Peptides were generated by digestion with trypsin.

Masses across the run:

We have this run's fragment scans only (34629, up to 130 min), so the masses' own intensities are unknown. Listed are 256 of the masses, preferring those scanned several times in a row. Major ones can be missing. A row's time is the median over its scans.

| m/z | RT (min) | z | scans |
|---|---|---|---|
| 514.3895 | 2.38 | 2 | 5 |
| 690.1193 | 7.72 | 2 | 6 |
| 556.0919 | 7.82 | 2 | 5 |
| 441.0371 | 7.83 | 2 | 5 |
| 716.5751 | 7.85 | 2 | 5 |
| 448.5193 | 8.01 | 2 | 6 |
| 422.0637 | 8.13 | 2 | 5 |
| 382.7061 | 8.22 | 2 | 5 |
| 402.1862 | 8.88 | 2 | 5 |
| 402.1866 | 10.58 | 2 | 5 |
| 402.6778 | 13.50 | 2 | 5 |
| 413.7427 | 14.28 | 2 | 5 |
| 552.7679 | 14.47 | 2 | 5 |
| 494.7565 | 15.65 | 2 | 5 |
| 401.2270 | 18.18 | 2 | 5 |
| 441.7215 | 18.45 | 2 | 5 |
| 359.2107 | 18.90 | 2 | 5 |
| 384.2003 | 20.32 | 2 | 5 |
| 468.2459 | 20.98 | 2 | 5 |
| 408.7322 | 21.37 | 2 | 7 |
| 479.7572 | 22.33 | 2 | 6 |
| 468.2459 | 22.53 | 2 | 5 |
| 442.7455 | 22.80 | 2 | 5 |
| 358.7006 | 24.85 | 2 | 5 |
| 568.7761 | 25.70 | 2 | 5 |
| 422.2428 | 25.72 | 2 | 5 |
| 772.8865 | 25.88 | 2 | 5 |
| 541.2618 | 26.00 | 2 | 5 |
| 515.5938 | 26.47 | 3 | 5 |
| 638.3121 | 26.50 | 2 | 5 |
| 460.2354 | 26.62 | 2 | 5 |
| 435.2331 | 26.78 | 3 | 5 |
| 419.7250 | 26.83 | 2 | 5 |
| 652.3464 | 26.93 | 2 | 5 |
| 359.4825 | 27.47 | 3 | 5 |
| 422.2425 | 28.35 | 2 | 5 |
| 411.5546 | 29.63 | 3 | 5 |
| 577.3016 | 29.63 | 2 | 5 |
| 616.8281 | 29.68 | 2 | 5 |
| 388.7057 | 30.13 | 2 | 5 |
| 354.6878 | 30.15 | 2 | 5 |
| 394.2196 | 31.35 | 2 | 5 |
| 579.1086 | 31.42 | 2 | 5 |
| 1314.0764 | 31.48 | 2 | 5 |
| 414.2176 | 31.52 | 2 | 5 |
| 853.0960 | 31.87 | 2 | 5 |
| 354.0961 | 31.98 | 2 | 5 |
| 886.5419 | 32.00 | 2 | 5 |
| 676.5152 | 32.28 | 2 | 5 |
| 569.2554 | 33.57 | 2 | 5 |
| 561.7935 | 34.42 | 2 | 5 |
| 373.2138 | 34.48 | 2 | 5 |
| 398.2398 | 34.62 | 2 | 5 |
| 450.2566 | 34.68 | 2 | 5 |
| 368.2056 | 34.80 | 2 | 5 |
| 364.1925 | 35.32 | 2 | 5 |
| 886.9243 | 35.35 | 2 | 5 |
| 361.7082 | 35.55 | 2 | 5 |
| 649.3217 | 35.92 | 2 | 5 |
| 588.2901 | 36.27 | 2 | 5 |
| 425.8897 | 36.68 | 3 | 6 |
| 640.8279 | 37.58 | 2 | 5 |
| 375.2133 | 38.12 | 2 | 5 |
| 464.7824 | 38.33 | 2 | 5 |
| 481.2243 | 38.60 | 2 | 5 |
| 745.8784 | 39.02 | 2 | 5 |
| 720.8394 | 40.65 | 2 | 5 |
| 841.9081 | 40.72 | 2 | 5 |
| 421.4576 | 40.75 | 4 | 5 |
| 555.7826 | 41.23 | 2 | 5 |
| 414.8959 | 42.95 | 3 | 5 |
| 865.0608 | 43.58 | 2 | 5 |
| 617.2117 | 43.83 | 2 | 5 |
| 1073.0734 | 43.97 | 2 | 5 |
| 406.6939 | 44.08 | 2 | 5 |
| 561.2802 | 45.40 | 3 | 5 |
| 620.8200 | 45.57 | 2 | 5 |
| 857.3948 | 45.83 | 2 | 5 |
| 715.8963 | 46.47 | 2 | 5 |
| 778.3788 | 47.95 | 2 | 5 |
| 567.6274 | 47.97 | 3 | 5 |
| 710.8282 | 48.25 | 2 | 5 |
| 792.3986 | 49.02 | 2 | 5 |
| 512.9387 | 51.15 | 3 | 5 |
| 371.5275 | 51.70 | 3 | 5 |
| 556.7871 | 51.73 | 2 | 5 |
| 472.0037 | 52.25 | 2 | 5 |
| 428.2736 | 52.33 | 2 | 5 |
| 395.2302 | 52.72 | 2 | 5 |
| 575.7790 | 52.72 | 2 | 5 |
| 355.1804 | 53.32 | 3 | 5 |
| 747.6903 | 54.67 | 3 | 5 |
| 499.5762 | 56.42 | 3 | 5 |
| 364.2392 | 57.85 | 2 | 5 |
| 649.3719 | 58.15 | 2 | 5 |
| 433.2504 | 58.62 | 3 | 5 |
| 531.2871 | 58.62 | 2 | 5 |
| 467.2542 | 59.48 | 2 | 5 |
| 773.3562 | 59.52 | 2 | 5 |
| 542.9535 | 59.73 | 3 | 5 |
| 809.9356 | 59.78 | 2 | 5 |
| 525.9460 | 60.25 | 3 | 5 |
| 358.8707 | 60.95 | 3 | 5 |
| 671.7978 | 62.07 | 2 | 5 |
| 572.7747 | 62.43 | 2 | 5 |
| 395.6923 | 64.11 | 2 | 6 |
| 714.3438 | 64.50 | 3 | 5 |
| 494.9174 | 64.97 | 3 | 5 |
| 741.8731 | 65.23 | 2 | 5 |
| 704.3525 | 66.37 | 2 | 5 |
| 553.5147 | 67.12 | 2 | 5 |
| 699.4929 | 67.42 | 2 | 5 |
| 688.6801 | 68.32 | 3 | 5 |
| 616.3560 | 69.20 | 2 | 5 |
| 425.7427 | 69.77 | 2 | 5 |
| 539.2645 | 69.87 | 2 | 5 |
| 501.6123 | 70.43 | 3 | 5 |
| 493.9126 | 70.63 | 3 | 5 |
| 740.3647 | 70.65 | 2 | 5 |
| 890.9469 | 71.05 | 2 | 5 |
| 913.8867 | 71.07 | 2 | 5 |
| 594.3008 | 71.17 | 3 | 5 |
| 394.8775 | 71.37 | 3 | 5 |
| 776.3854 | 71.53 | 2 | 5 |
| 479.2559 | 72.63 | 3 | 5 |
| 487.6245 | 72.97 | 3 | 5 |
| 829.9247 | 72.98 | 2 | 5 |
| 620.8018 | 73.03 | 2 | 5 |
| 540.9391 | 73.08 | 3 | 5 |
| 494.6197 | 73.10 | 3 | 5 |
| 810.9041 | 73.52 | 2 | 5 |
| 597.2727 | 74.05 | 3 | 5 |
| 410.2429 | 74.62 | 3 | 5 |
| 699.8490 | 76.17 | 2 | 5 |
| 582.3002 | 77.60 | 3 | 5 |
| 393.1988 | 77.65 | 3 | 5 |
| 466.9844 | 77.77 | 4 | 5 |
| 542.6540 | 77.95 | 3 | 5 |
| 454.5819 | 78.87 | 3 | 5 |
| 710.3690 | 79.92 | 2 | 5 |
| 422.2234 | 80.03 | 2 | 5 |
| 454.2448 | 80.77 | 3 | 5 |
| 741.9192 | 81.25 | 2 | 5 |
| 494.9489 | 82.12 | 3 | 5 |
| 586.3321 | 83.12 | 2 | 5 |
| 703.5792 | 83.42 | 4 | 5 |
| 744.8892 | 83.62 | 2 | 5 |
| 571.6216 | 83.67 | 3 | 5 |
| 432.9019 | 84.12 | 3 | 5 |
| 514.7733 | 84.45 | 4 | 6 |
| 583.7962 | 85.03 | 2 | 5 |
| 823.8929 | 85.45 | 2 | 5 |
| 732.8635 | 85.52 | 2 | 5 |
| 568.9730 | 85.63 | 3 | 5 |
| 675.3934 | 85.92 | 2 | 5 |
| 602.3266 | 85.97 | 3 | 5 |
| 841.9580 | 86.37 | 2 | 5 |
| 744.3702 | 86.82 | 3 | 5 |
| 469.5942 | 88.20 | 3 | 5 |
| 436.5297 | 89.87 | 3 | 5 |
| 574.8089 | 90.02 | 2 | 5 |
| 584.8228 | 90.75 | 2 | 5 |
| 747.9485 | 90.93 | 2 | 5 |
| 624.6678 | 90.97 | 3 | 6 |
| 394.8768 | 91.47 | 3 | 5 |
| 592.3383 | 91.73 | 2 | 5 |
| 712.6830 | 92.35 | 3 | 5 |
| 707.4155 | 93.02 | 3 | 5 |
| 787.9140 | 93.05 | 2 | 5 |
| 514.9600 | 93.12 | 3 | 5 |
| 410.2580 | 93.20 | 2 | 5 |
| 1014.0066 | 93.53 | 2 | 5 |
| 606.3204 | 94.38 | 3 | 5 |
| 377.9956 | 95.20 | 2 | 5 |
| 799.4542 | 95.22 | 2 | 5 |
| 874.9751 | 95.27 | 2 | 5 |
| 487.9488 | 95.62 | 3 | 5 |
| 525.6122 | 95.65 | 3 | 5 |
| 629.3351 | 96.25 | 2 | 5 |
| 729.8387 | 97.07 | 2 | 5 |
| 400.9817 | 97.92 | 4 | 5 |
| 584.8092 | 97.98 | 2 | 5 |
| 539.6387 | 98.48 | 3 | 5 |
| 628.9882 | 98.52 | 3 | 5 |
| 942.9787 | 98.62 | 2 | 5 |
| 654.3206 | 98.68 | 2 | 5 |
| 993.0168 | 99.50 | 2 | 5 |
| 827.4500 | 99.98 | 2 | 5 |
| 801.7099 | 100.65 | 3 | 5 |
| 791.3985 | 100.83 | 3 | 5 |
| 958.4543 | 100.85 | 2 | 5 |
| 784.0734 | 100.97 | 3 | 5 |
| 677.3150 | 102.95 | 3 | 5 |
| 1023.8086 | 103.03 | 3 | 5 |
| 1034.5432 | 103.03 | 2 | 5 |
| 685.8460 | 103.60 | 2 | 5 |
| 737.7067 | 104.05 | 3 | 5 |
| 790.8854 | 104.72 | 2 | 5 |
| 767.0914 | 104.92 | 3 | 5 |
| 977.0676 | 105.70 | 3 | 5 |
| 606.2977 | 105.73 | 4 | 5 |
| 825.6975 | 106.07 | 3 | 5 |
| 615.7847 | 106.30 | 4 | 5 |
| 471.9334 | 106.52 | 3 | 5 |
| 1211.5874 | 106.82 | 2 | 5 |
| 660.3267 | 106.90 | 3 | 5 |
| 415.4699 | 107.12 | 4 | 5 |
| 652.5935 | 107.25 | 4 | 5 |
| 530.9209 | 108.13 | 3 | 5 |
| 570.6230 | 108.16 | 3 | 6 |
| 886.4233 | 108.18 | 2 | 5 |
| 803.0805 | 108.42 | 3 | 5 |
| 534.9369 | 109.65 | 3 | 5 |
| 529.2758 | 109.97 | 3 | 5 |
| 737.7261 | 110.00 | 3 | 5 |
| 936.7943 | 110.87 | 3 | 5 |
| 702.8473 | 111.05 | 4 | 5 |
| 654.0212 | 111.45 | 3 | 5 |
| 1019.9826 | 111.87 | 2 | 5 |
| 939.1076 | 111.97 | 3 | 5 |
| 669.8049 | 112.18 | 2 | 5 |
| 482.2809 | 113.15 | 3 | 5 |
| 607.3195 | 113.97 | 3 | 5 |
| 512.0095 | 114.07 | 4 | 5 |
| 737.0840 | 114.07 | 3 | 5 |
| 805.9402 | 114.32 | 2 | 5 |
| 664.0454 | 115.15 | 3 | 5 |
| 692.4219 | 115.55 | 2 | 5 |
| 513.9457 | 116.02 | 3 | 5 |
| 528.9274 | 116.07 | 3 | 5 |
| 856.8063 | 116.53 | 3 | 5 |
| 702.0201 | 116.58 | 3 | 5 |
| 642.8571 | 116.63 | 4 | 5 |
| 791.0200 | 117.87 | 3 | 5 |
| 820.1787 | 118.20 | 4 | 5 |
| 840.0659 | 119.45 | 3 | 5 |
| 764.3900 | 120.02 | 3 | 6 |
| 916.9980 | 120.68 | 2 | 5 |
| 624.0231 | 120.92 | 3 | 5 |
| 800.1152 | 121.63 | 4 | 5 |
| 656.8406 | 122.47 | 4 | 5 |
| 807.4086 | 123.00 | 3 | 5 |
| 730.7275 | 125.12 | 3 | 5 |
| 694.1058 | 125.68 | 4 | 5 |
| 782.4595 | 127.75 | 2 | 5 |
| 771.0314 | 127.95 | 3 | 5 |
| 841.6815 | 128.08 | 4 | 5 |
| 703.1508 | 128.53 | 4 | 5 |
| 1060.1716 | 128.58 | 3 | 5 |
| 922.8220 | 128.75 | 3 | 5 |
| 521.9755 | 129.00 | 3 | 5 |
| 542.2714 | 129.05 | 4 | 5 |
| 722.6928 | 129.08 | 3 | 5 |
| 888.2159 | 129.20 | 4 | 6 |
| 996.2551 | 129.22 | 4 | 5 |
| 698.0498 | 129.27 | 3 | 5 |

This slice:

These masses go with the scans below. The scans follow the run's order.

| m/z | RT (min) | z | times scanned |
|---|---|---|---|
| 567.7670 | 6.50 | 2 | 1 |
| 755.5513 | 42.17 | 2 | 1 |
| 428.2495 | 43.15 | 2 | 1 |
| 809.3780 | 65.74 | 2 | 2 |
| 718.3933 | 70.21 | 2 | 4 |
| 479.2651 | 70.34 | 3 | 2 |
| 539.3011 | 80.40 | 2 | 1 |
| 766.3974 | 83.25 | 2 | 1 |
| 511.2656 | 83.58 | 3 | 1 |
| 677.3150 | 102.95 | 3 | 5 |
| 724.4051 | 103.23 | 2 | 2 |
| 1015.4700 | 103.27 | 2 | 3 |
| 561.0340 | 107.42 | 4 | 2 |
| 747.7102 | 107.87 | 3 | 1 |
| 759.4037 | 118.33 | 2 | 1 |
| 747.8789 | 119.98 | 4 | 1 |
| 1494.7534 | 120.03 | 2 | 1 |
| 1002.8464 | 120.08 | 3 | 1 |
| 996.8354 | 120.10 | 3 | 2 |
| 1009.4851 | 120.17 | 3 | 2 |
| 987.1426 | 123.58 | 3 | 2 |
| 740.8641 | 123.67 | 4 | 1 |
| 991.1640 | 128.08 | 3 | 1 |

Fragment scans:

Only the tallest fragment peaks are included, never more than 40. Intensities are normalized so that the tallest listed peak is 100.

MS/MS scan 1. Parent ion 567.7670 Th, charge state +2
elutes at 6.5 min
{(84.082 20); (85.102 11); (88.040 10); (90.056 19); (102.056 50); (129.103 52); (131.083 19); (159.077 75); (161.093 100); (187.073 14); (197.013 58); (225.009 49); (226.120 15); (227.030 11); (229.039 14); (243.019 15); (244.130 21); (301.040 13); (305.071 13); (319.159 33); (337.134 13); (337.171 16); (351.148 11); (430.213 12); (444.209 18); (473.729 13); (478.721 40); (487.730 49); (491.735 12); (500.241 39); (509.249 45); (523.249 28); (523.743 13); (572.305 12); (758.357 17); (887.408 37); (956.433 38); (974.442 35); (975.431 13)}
Candidate sequences:
* DKKAEGEESAA 99%
Marked peaks: Imm-K-NH3 84.082 | a1 88.040 | y1 90.056 | Imm-E 102.056 | int. SA-CO 131.083 | int. SA 159.077 | y2 161.093 | int. EG 187.073 | b2-H2O 226.120 | b2 244.130 | b8^2+ 444.209 | b9-H2O^2+ 478.721 | b9^2+ 487.730 | b10^2+ 523.249 | b5 572.305 | b7 758.357 | b8 887.408 | b9-H2O 956.433 | b9 974.442

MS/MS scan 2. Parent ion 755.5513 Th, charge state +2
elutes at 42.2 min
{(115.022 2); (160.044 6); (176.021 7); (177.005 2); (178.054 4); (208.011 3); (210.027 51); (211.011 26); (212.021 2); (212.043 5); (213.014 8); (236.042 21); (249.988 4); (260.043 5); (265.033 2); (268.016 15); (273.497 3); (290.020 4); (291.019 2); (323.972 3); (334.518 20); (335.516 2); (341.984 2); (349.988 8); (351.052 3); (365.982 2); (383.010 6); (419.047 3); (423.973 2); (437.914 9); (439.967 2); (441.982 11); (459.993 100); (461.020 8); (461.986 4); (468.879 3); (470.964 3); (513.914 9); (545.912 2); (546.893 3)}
Candidate sequences: unidentified

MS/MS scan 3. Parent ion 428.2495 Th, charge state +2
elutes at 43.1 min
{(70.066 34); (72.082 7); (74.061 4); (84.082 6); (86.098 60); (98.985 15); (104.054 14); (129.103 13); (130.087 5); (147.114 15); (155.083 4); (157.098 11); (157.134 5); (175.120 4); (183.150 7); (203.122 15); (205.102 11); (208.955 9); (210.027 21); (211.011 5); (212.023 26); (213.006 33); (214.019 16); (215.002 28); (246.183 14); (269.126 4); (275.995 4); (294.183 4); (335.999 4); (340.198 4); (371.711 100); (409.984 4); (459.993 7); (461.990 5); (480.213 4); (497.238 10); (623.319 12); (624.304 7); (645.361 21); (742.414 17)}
Candidate sequences:
* LPGNVEVK 75%
Marked peaks: Imm-P 70.066 | Imm-V 72.082 | Imm-K-NH3 84.082 | Imm-L/I 86.098 | y1-H2O 129.103 | y1-NH3 130.087 | y1 147.114 | int. PG 155.083 | a2 183.150 | y2 246.183 | int. PGN 269.126 | y7^2+ 371.711 | int. PGNVE 497.238 | y6 645.361 | y7 742.414

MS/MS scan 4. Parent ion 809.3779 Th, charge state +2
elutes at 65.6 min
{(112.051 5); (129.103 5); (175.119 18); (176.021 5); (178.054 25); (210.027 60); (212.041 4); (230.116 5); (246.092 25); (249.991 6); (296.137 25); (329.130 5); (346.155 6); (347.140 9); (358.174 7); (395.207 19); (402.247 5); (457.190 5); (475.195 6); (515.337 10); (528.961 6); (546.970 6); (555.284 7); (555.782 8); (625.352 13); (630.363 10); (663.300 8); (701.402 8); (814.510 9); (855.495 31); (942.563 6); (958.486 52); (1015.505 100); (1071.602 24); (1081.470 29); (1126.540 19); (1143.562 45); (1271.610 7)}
Candidate sequences:
* MNTQQGPC[Carbamidomethyl]ADINLR 99%
Marked peaks: y1 175.119 | int. TQ 230.116 | b2 246.092 | b3-H2O 329.130 | b3 347.140 | int. TQQ 358.174 | y3 402.247 | b4-H2O 457.190 | b4 475.195 | y4 515.337 | y5 630.363 | y6 701.402 | y8 958.486 | y9 1015.505 | y10-NH3 1126.540 | y10 1143.562 | y11 1271.610

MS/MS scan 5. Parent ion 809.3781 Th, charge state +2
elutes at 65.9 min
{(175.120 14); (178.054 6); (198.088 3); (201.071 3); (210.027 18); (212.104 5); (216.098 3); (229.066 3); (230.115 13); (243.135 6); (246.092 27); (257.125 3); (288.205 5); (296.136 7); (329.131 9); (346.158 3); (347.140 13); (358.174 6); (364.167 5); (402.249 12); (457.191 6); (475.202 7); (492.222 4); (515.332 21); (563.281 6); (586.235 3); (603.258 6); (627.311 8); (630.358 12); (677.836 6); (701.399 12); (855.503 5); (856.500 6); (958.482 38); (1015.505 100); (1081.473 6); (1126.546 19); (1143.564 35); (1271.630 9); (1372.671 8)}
Same precursor as scan 4 and at about the same time. Recurring here: scan 4's y3, y4, y5, y6, y8, y9, y10 and y11.
Candidate sequences:
* MNTQQGPC[Carbamidomethyl]ADINLR 99%
Marked peaks: y1 175.120 | int. NT-H2O 198.088 | int. TQ-H2O 212.104 | int. NT 216.098 | b2-NH3 229.066 | int. TQ 230.115 | b2 246.092 | int. QQ 257.125 | y2 288.205 | b3-H2O 329.131 | b3 347.140 | int. TQQ 358.174 | y3 402.249 | b4-H2O 457.191 | b4 475.202 | y4 515.332 | y10-H2O^2+ 563.281 | b5-NH3 586.235 | b5 603.258 | y11-H2O^2+ 627.311 | y5 630.358 | y12-H2O^2+ 677.836 | y6 701.399 | y8 958.482 | y9 1015.505 | y10-NH3 1126.546 | y10 1143.564 | y11 1271.630 | y12 1372.671

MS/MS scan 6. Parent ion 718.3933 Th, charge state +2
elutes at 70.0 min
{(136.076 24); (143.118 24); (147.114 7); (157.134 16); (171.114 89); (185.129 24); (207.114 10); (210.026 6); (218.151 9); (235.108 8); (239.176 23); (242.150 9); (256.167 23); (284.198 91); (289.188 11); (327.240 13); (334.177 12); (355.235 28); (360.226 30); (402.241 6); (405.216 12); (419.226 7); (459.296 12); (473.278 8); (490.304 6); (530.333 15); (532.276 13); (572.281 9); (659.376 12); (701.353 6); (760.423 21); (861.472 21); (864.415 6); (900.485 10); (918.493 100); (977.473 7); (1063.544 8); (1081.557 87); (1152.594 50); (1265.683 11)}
Candidate sequences:
* VALAYGTTEAVAAAK 99%
Marked peaks: Imm-Y 136.076 | a2 143.118 | y1 147.114 | int. AL-CO 157.134 | b2 171.114 | int. AL 185.129 | int. AY-CO 207.114 | y2 218.151 | int. AY 235.108 | int. AVA 242.150 | int. ALA 256.167 | b3 284.198 | y3 289.188 | a4 327.240 | b4 355.235 | y4 360.226 | int. LAYG 405.216 | y5 459.296 | y6 530.333 | y11-H2O^2+ 532.276 | y7 659.376 | y8 760.423 | y9 861.472 | y10-H2O 900.485 | y10 918.493 | y11-H2O 1063.544 | y11 1081.557 | y12 1152.594 | y13 1265.683

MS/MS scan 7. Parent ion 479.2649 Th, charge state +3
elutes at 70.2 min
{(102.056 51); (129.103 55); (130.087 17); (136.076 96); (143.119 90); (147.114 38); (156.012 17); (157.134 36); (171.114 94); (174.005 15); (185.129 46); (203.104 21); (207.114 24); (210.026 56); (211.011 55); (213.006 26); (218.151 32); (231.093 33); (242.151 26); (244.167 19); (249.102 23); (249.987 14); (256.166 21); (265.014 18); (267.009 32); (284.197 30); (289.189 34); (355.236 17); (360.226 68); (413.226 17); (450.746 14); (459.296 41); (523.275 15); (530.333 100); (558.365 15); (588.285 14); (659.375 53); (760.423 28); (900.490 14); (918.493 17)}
Same neutral mass as scan 6, in a different charge state and at about the same time. The peaks in common include that scan's y2, y3, y4, y5, y6, y7, y8 and y10.
Candidate sequences:
* VALAYGTTEAVAAAK 99%
Marked peaks: Imm-E 102.056 | y1-H2O 129.103 | y1-NH3 130.087 | Imm-Y 136.076 | a2 143.119 | y1 147.114 | int. AL-CO 157.134 | b2 171.114 | int. AL 185.129 | int. TT 203.104 | y2 218.151 | int. AVA 242.151 | int. ALA 256.166 | b3 284.197 | y3 289.189 | b4 355.236 | y4 360.226 | y10-H2O^2+ 450.746 | y5 459.296 | y6 530.333 | y7 659.375 | y8 760.423 | y10-H2O 900.490 | y10 918.493

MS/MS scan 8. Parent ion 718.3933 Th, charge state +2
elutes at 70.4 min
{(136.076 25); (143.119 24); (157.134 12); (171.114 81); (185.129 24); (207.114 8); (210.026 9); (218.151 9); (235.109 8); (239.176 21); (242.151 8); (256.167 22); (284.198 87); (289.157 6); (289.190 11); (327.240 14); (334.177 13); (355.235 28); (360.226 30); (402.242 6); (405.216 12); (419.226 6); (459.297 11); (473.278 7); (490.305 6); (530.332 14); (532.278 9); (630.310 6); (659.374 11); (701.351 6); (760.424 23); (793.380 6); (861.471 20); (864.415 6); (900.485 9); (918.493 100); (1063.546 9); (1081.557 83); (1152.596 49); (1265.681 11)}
Same precursor as scan 6 and at about the same time. Recurring here: that scan's y6, y7, y8, y9, y10, y11, y12 and y13.
Candidate sequences:
* VALAYGTTEAVAAAK 99%
Marked peaks: Imm-Y 136.076 | a2 143.119 | int. AL-CO 157.134 | b2 171.114 | int. AL 185.129 | int. AY-CO 207.114 | y2 218.151 | int. AY 235.109 | int. AVA 242.151 | int. ALA 256.167 | b3 284.198 | y3 289.190 | a4 327.240 | b4 355.235 | y4 360.226 | int. LAYG 405.216 | y5 459.297 | y6 530.332 | y11-H2O^2+ 532.278 | y7 659.374 | y8 760.424 | y9 861.471 | y10-H2O 900.485 | y10 918.493 | y11-H2O 1063.546 | y11 1081.557 | y12 1152.596 | y13 1265.681

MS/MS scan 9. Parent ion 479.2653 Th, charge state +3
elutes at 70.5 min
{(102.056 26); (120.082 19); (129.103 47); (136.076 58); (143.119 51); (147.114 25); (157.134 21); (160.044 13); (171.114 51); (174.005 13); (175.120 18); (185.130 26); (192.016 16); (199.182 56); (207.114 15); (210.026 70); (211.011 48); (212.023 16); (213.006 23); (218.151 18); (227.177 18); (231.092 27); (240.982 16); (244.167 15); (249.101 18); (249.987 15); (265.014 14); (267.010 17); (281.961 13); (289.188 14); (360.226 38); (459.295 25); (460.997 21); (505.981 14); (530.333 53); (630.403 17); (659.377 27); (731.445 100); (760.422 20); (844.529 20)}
Same precursor as scan 7 and at about the same time. The peaks in common include scan 7's y1, y2, y3, y4, y5, y6, y7 and y8.
Candidate sequences:
* VALAYGTTEAVAAAK 99%
Marked peaks: Imm-E 102.056 | y1-H2O 129.103 | Imm-Y 136.076 | a2 143.119 | y1 147.114 | b2 171.114 | y2 218.151 | y3 289.188 | y4 360.226 | y5 459.295 | y6 530.333 | y7 659.377 | y8 760.422

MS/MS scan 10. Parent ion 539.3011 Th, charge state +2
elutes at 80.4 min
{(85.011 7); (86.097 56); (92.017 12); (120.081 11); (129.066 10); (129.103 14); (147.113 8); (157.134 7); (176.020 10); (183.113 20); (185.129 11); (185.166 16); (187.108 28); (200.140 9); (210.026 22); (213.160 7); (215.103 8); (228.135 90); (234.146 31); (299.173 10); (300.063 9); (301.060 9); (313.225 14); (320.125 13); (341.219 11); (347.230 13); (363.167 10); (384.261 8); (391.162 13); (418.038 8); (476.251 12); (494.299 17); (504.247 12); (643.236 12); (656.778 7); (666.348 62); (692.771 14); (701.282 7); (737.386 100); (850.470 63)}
Candidate sequences:
* AGVLAGDFISK 99%
Marked peaks: Imm-L/I 86.097 | Imm-F 120.081 | b2 129.066 | y1-H2O 129.103 | y1 147.113 | int. LA-CO 157.134 | int. LA 185.129 | int. VL-CO 185.166 | a3 200.140 | int. VL 213.160 | b3 228.135 | y2 234.146 | a4 313.225 | int. GDF 320.125 | b4 341.219 | y3 347.230 | int. AGDF 391.162 | y4 494.299 | y6 666.348 | y7 737.386 | y8 850.470

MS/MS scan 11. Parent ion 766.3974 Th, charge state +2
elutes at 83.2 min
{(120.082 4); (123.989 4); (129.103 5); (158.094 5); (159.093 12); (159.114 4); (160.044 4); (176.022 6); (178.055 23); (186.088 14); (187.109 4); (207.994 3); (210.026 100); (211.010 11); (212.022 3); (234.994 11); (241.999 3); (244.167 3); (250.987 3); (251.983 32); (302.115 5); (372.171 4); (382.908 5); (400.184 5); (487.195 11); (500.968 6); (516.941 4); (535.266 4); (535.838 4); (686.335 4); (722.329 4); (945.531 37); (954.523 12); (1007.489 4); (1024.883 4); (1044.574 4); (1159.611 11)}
Candidate sequences:
* NAWDVPELTEKTK selected as M+1 65%
Marked peaks: y1-H2O 129.103 | a2 158.094 | Imm-W 159.093 | b2 186.088 | b3 372.171 | b4 487.195 | y8 945.531 | y9 1044.574 | y10 1159.611

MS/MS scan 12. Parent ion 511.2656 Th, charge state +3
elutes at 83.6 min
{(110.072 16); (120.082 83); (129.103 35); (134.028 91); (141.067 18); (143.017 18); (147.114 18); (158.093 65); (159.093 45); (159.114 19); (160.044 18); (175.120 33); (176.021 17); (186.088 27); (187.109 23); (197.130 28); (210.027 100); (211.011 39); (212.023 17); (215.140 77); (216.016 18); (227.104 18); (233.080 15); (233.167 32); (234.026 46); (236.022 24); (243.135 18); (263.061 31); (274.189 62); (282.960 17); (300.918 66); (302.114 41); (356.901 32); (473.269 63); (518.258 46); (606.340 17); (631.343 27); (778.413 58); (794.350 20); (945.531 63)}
Candidate sequences:
* NAWDVPELTEKTK selected as M+1 85%
Marked peaks: y1-H2O 129.103 | y1 147.114 | a2 158.093 | Imm-W 159.093 | b2 186.088 | y8^2+ 473.269 | b7-H2O 794.350 | y8 945.531

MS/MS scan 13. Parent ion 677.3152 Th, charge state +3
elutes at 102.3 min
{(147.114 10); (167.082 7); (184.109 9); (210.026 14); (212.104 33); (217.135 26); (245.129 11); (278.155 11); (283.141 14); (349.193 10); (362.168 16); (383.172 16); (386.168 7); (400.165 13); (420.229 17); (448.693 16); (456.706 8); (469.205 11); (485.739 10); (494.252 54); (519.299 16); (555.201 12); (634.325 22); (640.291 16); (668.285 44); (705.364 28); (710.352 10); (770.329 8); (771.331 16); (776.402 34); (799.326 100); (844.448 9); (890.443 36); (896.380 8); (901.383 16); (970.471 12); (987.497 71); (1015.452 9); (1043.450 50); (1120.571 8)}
Candidate sequences:
* AGEC[Carbamidomethyl]HLMPFPNAADVAAMK 99%
Marked peaks: y1 147.114 | int. PN-CO 184.109 | int. PN 212.104 | int. PF-CO 217.135 | int. PF 245.129 | y2 278.155 | int. PNA 283.141 | y3 349.193 | b7^2+ 400.165 | y4 420.229 | b8^2+ 448.693 | int. PNAAD 469.205 | y10-NH3^2+ 485.739 | y10^2+ 494.252 | y5 519.299 | b5 555.201 | y6 634.325 | a6 640.291 | b6 668.285 | y7 705.364 | a7 771.331 | y8 776.402 | b7 799.326 | y9 890.443 | b8 896.380 | y10-NH3 970.471 | y10 987.497 | a9 1015.452 | b9 1043.450

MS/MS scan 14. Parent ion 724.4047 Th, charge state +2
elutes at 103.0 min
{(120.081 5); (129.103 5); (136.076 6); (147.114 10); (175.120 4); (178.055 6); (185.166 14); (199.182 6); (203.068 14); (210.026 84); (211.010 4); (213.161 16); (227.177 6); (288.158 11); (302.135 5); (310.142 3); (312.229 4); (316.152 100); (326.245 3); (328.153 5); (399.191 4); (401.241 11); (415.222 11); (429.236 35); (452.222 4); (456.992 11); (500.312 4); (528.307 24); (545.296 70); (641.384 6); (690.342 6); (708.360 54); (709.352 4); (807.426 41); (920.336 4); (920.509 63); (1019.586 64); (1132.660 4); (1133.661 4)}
Candidate sequences:
* SDLIVIVYPTEAK 99%
Marked peaks: y1-H2O 129.103 | Imm-Y 136.076 | y1 147.114 | int. IV-CO 185.166 | int. LI-CO 199.182 | b2 203.068 | int. IV 213.161 | int. LI 227.177 | a3 288.158 | int. TEA 302.135 | int. PTE-H2O 310.142 | int. VIV 312.229 | b3 316.152 | int. LIV 326.245 | int. PTE 328.153 | int. PTEA 399.191 | a4 401.241 | b4 429.236 | a5 500.312 | b5 528.307 | y5 545.296 | b6 641.384 | y6-H2O 690.342 | y6 708.360 | y7 807.426 | y8 920.509 | y9 1019.586 | y10 1132.660 | y10 iso1 1133.661

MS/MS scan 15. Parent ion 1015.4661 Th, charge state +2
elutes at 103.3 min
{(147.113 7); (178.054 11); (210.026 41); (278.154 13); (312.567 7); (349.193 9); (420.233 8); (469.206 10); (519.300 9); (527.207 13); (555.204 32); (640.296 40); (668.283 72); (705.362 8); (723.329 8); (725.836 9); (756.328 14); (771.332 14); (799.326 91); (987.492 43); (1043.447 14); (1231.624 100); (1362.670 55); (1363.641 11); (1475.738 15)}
Same neutral mass as scan 13, in a different charge state. The peaks in common include scan 13's b9, y1, y2, y3, y4, y5, y7 and y10.
Candidate sequences:
* AGEC[Carbamidomethyl]HLMPFPNAADVAAMK 99%
Marked peaks: y1 147.113 | y2 278.154 | y3 349.193 | y4 420.233 | int. PNAAD 469.206 | y5 519.300 | a5 527.207 | b5 555.204 | b6 668.283 | y7 705.362 | b14^2+ 756.328 | a7 771.332 | b7 799.326 | y10 987.492 | b9 1043.447 | y12 1231.624 | y13 1362.670 | y14 1475.738

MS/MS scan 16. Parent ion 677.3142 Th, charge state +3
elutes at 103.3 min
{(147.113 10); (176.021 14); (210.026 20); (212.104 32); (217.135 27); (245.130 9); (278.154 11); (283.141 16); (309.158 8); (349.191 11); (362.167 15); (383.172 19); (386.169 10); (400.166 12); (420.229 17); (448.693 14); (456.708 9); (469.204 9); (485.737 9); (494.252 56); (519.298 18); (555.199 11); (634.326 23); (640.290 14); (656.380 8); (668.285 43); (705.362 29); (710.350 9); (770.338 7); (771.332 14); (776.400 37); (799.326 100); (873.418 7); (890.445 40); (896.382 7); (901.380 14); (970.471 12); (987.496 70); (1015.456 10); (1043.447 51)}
The same precursor as scan 13. Recurring here: scan 13's y4, y5, y6, y7, y8, y9, y10 and y10^2+.
Candidate sequences:
* AGEC[Carbamidomethyl]HLMPFPNAADVAAMK 99%
Marked peaks: y1 147.113 | int. PN 212.104 | int. PF-CO 217.135 | int. PF 245.130 | y2 278.154 | int. PNA 283.141 | y3 349.191 | b7^2+ 400.166 | y4 420.229 | b8^2+ 448.693 | int. PNAAD 469.204 | y10-NH3^2+ 485.737 | y10^2+ 494.252 | y5 519.298 | b5 555.199 | y6 634.326 | a6 640.290 | b6 668.285 | y7 705.362 | a7 771.332 | y8 776.400 | b7 799.326 | y9-NH3 873.418 | y9 890.445 | b8 896.382 | y10-NH3 970.471 | y10 987.496 | a9 1015.456 | b9 1043.447

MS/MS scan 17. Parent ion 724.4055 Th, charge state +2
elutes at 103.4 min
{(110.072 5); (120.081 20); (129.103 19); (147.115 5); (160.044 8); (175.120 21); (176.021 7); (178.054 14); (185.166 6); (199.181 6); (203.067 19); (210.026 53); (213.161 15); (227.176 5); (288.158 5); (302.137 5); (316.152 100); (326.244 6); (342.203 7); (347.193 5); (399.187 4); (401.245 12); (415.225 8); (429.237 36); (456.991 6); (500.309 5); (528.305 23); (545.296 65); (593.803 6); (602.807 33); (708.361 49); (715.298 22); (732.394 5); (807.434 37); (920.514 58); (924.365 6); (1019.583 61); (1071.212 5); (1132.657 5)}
Same precursor as scan 14 and at about the same time. The peaks in common include scan 14's b5, y1, y5, y6, y7, y8, y9 and y10.
Candidate sequences:
* SDLIVIVYPTEAK 99%
Marked peaks: y1-H2O 129.103 | y1 147.115 | int. IV-CO 185.166 | int. LI-CO 199.181 | b2 203.067 | int. IV 213.161 | int. LI 227.176 | a3 288.158 | int. TEA 302.137 | b3 316.152 | int. LIV 326.244 | int. DLI 342.203 | y3 347.193 | int. PTEA 399.187 | a4 401.245 | b4 429.237 | a5 500.309 | b5 528.305 | y5 545.296 | y6 708.361 | y7 807.434 | y8 920.514 | y9 1019.583 | y10 1132.657

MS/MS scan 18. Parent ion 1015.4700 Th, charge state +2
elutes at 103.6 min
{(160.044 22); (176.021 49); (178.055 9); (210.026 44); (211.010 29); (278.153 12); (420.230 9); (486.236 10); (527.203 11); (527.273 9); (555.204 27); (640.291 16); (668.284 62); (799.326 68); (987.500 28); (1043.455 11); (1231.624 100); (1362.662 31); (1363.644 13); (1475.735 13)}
Same neutral mass as scan 13, at another charge. The peaks in common include scan 13's b5, b6, b7, b9, y2, y4 and y10.
Candidate sequences:
* AGEC[Carbamidomethyl]HLMPFPNAADVAAMK 90%
Marked peaks: y2 278.153 | y4 420.230 | a5 527.203 | b5 555.204 | a6 640.291 | b6 668.284 | b7 799.326 | y10 987.500 | b9 1043.455 | y12 1231.624 | y13 1362.662 | y14 1475.735

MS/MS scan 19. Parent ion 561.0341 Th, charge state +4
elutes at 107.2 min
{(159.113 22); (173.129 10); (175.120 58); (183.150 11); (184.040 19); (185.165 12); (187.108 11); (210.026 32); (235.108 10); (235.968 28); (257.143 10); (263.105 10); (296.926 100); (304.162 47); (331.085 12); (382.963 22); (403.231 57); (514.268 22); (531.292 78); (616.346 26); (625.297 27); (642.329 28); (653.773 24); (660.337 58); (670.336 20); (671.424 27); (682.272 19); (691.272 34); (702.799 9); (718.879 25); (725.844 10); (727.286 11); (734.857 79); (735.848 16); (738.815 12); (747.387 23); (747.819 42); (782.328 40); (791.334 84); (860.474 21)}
Candidate sequences:
* FDISHNKPISAEELEQVER 90%
Marked peaks: y1 175.120 | a2 235.108 | y4-H2O^2+ 257.143 | b2 263.105 | y2 304.162 | y3 403.231 | y4-NH3 514.268 | y4 531.292 | y5-H2O 642.329 | y5 660.337 | b12^2+ 670.336 | b13-H2O^2+ 725.844 | b13^2+ 734.857

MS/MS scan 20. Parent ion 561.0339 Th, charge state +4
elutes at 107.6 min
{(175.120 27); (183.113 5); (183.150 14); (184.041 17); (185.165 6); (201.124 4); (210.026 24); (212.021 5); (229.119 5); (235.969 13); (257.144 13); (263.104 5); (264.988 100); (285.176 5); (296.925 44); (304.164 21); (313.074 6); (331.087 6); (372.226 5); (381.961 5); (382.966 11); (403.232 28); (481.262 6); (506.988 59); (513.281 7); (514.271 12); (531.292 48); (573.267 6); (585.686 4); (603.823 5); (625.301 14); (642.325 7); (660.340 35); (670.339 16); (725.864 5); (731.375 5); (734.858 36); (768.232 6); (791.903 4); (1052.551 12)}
The same precursor as scan 19 and at about the same time. Shared peaks include scan 19's b2, b12^2+, b13^2+, y1, y2, y3, y4 and y5.
Candidate sequences:
* FDISHNKPISAEELEQVER 99%
Marked peaks: y1 175.120 | int. IS-H2O 183.113 | int. IS 201.124 | int. DI 229.119 | y4-H2O^2+ 257.144 | b2 263.104 | y2 304.164 | y3 403.232 | y4-H2O 513.281 | y4-NH3 514.271 | y4 531.292 | y5-H2O 642.325 | y5 660.340 | b12^2+ 670.339 | b13-H2O^2+ 725.864 | b13^2+ 734.858 | b9 1052.551

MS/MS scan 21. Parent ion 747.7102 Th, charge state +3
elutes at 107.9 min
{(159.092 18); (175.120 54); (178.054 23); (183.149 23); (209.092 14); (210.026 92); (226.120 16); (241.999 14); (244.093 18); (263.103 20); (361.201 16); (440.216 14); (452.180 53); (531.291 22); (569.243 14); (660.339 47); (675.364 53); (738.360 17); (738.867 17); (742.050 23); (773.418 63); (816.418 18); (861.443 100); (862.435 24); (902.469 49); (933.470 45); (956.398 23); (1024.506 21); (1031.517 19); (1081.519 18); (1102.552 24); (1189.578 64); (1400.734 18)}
The same neutral mass as scan 19, in a different charge state. The peaks in common include that scan's b2, y1, y4 and y5.
Candidate sequences:
* FDISHNKPISAEELEQVER 99%
Marked peaks: y1 175.120 | b2 263.103 | y4 531.291 | y5 660.339 | prec-NH3^3+ 742.050 | y6 773.418 | y7 902.469 | y16^2+ 933.470 | y8 1031.517 | y9 1102.552 | y10 1189.578

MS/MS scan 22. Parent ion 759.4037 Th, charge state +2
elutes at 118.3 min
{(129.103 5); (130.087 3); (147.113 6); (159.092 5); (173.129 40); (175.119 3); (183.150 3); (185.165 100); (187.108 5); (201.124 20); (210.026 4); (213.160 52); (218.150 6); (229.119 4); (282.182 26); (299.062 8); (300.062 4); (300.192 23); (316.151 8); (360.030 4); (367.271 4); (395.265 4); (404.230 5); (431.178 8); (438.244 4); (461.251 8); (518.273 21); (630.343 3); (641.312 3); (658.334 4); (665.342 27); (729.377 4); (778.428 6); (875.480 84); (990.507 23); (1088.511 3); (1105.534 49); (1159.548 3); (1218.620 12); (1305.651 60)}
Candidate sequences:
* LVSIDDPIFGGWAK 99%
Marked peaks: y1-H2O 129.103 | y1-NH3 130.087 | y1 147.113 | Imm-W 159.092 | a2 185.165 | int. VS 187.108 | y2-NH3 201.124 | b2 213.160 | y2 218.150 | int. ID 229.119 | b3-H2O 282.182 | b3 300.192 | int. SID 316.151 | b4-H2O 395.265 | y3 404.230 | int. SIDD 431.178 | y8^2+ 438.244 | y4 461.251 | y5 518.273 | int. PIFGGW 658.334 | y6 665.342 | y7 778.428 | y8 875.480 | y9 990.507 | y10-NH3 1088.511 | y10 1105.534 | y11 1218.620 | y12 1305.651

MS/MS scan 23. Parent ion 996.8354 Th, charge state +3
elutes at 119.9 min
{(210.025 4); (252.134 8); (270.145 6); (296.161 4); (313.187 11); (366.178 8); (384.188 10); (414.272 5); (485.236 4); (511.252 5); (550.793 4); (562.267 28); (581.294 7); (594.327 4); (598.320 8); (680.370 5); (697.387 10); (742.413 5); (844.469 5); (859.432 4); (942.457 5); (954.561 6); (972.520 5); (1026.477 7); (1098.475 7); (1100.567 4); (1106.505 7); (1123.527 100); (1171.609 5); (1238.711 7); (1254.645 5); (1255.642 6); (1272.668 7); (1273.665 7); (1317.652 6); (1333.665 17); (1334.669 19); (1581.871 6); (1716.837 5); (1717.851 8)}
Candidate sequences:
* QAIVDAVFQGAATPATNPIPPTMWSYNK 90%
Marked peaks: int. ATP-H2O 252.134 | int. ATP 270.145 | b3-NH3 296.161 | b3 313.187 | int. PATN 384.188 | y4 511.252 | y9^2+ 562.267 | b6-NH3 581.294 | int. PATNPI 594.327 | b6 598.320 | b7-NH3 680.370 | b7 697.387 | b8 844.469 | b9 972.520 | y8 1026.477 | b11 1100.567 | y9-NH3 1106.505 | y9 1123.527 | b12 1171.609 | b13-H2O 1254.645 | b13-NH3 1255.642 | b13 1272.668 | b13 iso1 1273.665 | y11 1333.665 | y11 iso1 1334.669 | y15 1716.837 | y15 iso1 1717.851

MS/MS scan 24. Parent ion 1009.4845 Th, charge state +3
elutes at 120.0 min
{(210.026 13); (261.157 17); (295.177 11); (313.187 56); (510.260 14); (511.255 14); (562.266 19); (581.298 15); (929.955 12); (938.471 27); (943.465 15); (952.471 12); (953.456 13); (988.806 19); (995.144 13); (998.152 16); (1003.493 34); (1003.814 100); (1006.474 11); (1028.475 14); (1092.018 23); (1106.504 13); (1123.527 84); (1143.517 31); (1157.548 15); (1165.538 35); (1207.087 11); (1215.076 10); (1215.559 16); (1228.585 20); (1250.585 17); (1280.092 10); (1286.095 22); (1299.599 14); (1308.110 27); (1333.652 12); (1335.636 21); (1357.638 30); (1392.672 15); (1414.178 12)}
Candidate sequences: unknown

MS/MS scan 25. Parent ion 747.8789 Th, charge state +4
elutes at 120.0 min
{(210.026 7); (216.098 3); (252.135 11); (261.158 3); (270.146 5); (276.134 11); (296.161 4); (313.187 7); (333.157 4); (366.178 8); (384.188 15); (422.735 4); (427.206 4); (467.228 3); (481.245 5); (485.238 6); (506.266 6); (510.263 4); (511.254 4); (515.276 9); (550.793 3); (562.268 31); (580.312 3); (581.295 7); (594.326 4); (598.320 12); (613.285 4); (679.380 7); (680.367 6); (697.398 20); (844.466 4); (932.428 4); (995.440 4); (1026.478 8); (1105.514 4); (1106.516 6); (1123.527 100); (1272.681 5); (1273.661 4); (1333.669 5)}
The same neutral mass as scan 23, in a different charge state and at about the same time. The peaks in common include scan 23's b7, b8, b13, y4, y8, y9, y9^2+ and y11.
Candidate sequences:
* QAIVDAVFQGAATPATNPIPPTMWSYNK 90%
Marked peaks: int. TN 216.098 | int. ATP-H2O 252.135 | y2 261.158 | int. ATP 270.146 | int. FQ 276.134 | b3-NH3 296.161 | b3 313.187 | int. FQG 333.157 | int. PATN 384.188 | int. PPTM 427.206 | int. PATNP 481.245 | b5-NH3 510.263 | y4 511.254 | y9^2+ 562.268 | b6-H2O 580.312 | b6-NH3 581.295 | int. PATNPI 594.326 | b6 598.320 | int. PPTMW 613.285 | b7-H2O 679.380 | b7-NH3 680.367 | b7 697.398 | b8 844.466 | y8 1026.478 | y9-H2O 1105.514 | y9-NH3 1106.516 | y9 1123.527 | b13 1272.681 | y11 1333.669

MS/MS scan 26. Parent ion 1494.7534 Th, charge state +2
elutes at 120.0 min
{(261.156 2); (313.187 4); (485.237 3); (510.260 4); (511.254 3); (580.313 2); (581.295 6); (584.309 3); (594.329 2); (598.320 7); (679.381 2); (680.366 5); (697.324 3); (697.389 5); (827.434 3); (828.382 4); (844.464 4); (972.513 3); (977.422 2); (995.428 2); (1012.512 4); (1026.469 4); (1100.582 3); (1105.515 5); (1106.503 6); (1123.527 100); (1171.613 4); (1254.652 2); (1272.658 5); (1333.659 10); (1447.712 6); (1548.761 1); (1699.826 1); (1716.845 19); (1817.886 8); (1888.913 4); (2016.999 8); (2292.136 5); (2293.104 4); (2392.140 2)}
Same neutral mass as scan 25, in a different charge state and at about the same time. Recurring here: scan 25's b7, b8, b13, y2, y4, y8, y9 and y11.
Candidate sequences:
* QAIVDAVFQGAATPATNPIPPTMWSYNK 99%
Marked peaks: y2 261.156 | b3 313.187 | b5-NH3 510.260 | y4 511.254 | b6-H2O 580.313 | b6-NH3 581.295 | int. PATNPI 594.329 | b6 598.320 | b7-H2O 679.381 | b7-NH3 680.366 | y5 697.324 | b7 697.389 | b8-NH3 827.434 | y6 828.382 | b8 844.464 | b9 972.513 | b10-NH3 1012.512 | y8 1026.469 | b11 1100.582 | y9-H2O 1105.515 | y9-NH3 1106.503 | y9 1123.527 | b12 1171.613 | b13-H2O 1254.652 | b13 1272.658 | y11 1333.659 | y12 1447.712 | y13 1548.761 | y15-NH3 1699.826 | y15 1716.845 | y16 1817.886 | y17 1888.913 | y19 2016.999 | b23 2292.136

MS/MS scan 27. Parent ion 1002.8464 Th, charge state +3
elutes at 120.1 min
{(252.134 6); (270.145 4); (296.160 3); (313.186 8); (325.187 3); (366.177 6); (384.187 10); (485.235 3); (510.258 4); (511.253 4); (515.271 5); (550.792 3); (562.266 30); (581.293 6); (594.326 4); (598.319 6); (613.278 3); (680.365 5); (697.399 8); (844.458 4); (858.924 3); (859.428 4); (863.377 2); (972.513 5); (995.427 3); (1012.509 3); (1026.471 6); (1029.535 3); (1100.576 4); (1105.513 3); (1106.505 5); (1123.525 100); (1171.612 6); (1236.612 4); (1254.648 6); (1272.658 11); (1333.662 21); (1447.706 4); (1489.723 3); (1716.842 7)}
Candidate sequences:
* QAIVDAVFQGAATP[Oxidation]ATNPIPPTMWSYNK selected as M+2 90%
Marked peaks: b3-NH3 296.160 | b3 313.186 | int. NPI 325.187 | int. ATNP 384.187 | b5-NH3 510.258 | y4 511.253 | y9^2+ 562.266 | b6-NH3 581.293 | b6 598.319 | int. PPTMW 613.278 | b7-NH3 680.365 | b8 844.458 | b9 972.513 | b10-NH3 1012.509 | y8 1026.471 | b10 1029.535 | b11 1100.576 | y9-H2O 1105.513 | y9-NH3 1106.505 | y9 1123.525 | b12 1171.612 | y10 1236.612 | b13-H2O 1254.648 | b13 1272.658 | y11 1333.662 | y12 1447.706

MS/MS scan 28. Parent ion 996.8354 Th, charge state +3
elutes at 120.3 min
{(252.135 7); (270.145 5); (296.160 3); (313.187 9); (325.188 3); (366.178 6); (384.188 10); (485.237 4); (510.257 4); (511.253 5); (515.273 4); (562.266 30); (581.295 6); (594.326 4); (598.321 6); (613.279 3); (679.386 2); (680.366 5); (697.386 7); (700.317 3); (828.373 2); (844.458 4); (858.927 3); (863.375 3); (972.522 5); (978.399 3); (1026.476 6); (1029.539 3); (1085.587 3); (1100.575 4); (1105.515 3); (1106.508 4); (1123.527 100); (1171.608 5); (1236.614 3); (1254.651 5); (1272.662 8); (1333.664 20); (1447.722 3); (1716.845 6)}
Same precursor as scan 23 and at about the same time. Shared peaks include that scan's b12, b13, y4, y8, y9, y9^2+, y11 and y15.
Candidate sequences:
* QAIVDAVFQGAATPATNPIPPTMWSYNK 99%
Marked peaks: int. ATP-H2O 252.135 | int. ATP 270.145 | b3-NH3 296.160 | b3 313.187 | int. NPI 325.188 | int. PATN 384.188 | b5-NH3 510.257 | y4 511.253 | y9^2+ 562.266 | b6-NH3 581.295 | int. PATNPI 594.326 | b6 598.321 | int. PPTMW 613.279 | b7-H2O 679.386 | b7-NH3 680.366 | b7 697.386 | int. PPTMWS 700.317 | y6 828.373 | b8 844.458 | y15^2+ 858.927 | b9 972.522 | y8 1026.476 | b10 1029.539 | b11 1100.575 | y9-H2O 1105.515 | y9-NH3 1106.508 | y9 1123.527 | b12 1171.608 | y10 1236.614 | b13-H2O 1254.651 | b13 1272.662 | y11 1333.664 | y15 1716.845

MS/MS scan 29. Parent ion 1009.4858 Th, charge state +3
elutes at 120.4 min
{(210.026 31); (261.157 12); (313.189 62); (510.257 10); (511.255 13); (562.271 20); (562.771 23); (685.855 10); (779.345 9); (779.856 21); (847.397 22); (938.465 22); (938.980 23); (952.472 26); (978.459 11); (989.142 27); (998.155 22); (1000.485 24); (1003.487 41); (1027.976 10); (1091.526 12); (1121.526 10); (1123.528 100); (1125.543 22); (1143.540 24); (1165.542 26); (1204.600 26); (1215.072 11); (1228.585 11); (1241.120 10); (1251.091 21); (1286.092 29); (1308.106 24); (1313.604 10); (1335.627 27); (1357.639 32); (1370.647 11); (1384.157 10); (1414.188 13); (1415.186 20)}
Candidate sequences: unassigned

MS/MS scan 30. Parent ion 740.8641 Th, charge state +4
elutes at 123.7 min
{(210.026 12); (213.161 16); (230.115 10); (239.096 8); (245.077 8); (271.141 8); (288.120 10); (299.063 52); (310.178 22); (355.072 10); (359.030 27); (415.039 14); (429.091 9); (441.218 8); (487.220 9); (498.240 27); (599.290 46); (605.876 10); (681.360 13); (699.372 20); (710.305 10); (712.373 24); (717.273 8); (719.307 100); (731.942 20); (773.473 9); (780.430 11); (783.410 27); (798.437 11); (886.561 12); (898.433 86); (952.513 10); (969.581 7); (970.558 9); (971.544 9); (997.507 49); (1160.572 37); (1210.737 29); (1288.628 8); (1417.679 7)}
Candidate sequences:
* GETQALVVATLGTGEDEQYVDALTGMYK selected as M+1 99%
Marked peaks: int. LV 213.161 | int. TQ 230.115 | int. ED 245.077 | b3 288.120 | y2 310.178 | y3 441.218 | b5 487.220 | y4 498.240 | y5 599.290 | b7-H2O 681.360 | b7 699.372 | y6 712.373 | b8-H2O 780.430 | y7 783.410 | b8 798.437 | y8 898.433 | b10-H2O 952.513 | y9 997.507 | y10 1160.572 | y11 1288.628 | y12 1417.679

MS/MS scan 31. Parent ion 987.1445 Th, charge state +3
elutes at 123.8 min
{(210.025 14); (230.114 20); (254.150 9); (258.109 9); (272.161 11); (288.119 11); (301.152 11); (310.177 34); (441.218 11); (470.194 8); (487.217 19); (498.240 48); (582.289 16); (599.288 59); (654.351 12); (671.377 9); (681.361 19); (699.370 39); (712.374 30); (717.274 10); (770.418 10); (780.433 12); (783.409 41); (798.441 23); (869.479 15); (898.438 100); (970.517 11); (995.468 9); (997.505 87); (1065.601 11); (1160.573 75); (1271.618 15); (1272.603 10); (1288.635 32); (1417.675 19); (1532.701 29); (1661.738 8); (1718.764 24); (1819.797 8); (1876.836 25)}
Candidate sequences:
* GETQALVVATLGTGEDEQYVDALTGMYK 99%
Marked peaks: int. TQ 230.114 | int. VAT-H2O 254.150 | int. EQ 258.109 | int. VAT 272.161 | b3 288.119 | int. TQA 301.152 | y2 310.177 | y3 441.218 | b5-NH3 470.194 | b5 487.217 | y4 498.240 | b6-H2O 582.289 | y5 599.288 | a7 671.377 | b7-H2O 681.361 | b7 699.370 | y6 712.374 | b8-H2O 780.433 | y7 783.409 | b8 798.441 | b9 869.479 | y8 898.438 | b10 970.517 | y18^2+ 995.468 | y9 997.505 | b11-H2O 1065.601 | y10 1160.573 | y11 1288.635 | y12 1417.675 | y13 1532.701 | y14 1661.738 | y15 1718.764 | y17 1876.836

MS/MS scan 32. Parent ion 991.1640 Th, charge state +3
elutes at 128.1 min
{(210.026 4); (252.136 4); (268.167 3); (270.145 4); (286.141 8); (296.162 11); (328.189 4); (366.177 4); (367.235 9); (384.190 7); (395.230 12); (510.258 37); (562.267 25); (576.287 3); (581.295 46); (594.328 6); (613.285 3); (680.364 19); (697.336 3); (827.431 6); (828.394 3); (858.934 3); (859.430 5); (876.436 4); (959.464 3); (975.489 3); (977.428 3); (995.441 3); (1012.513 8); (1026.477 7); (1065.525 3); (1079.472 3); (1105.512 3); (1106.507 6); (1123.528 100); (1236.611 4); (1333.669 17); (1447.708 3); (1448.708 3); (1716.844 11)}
Against scan 23, the neutral mass is about 17.01 Da lighter. Shared peaks include scan 23's y8, y9, y9^2+, y11 and y15. Moved by the same mass: scan 23's b6 to 581.295, b7 to 680.364.
Candidate sequences:
* [Gln->pyro-Glu]-QAIVDAVFQGAATPATNPIPPTMWSYNK 99%
Marked peaks: int. ATP-H2O 252.136 | a3 268.167 | int. ATP 270.145 | int. VDA 286.141 | b3 296.162 | int. IVD 328.189 | a4 367.235 | int. PATN 384.190 | b4 395.230 | b5 510.258 | y9^2+ 562.267 | b6 581.295 | int. PATNPI 594.328 | int. PPTMW 613.285 | b7 680.364 | y5 697.336 | b8 827.431 | y15^2+ 858.934 | y15^2+ iso1 859.430 | b10 1012.513 | y8 1026.477 | y9-H2O 1105.512 | y9-NH3 1106.507 | y9 1123.528 | y10 1236.611 | y11 1333.669 | y12 1447.708 | y12 iso1 1448.708 | y15 1716.844

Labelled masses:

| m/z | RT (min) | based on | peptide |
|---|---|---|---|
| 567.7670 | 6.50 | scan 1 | DKKAEGEESAA |
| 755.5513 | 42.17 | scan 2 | not assigned |
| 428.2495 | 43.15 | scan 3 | LPGNVEVK (uncertain) |
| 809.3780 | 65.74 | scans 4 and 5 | MNTQQGPC[Carbamidomethyl]ADINLR |
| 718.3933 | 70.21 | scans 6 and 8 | VALAYGTTEAVAAAK |
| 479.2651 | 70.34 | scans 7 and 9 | VALAYGTTEAVAAAK |
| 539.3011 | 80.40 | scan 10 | AGVLAGDFISK |
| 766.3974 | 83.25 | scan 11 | NAWDVPELTEKTK selected as M+1 (uncertain) |
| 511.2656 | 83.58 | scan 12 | NAWDVPELTEKTK selected as M+1 |
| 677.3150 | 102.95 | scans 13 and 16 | AGEC[Carbamidomethyl]HLMPFPNAADVAAMK |
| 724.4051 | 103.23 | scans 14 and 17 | SDLIVIVYPTEAK |
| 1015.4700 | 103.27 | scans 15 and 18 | AGEC[Carbamidomethyl]HLMPFPNAADVAAMK |
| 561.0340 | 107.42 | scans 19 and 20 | FDISHNKPISAEELEQVER |
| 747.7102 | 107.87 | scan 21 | FDISHNKPISAEELEQVER |
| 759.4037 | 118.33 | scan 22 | LVSIDDPIFGGWAK |
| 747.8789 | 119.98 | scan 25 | QAIVDAVFQGAATPATNPIPPTMWSYNK |
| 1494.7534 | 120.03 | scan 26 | QAIVDAVFQGAATPATNPIPPTMWSYNK |
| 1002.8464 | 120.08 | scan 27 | QAIVDAVFQGAATP[Oxidation]ATNPIPPTMWSYNK selected as M+2 |
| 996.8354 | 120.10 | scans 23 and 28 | QAIVDAVFQGAATPATNPIPPTMWSYNK |
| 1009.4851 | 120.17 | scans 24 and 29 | not assigned |
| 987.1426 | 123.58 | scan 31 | GETQALVVATLGTGEDEQYVDALTGMYK |
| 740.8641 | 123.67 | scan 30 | GETQALVVATLGTGEDEQYVDALTGMYK selected as M+1 |
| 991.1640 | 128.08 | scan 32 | [Gln->pyro-Glu]-QAIVDAVFQGAATPATNPIPPTMWSYNK |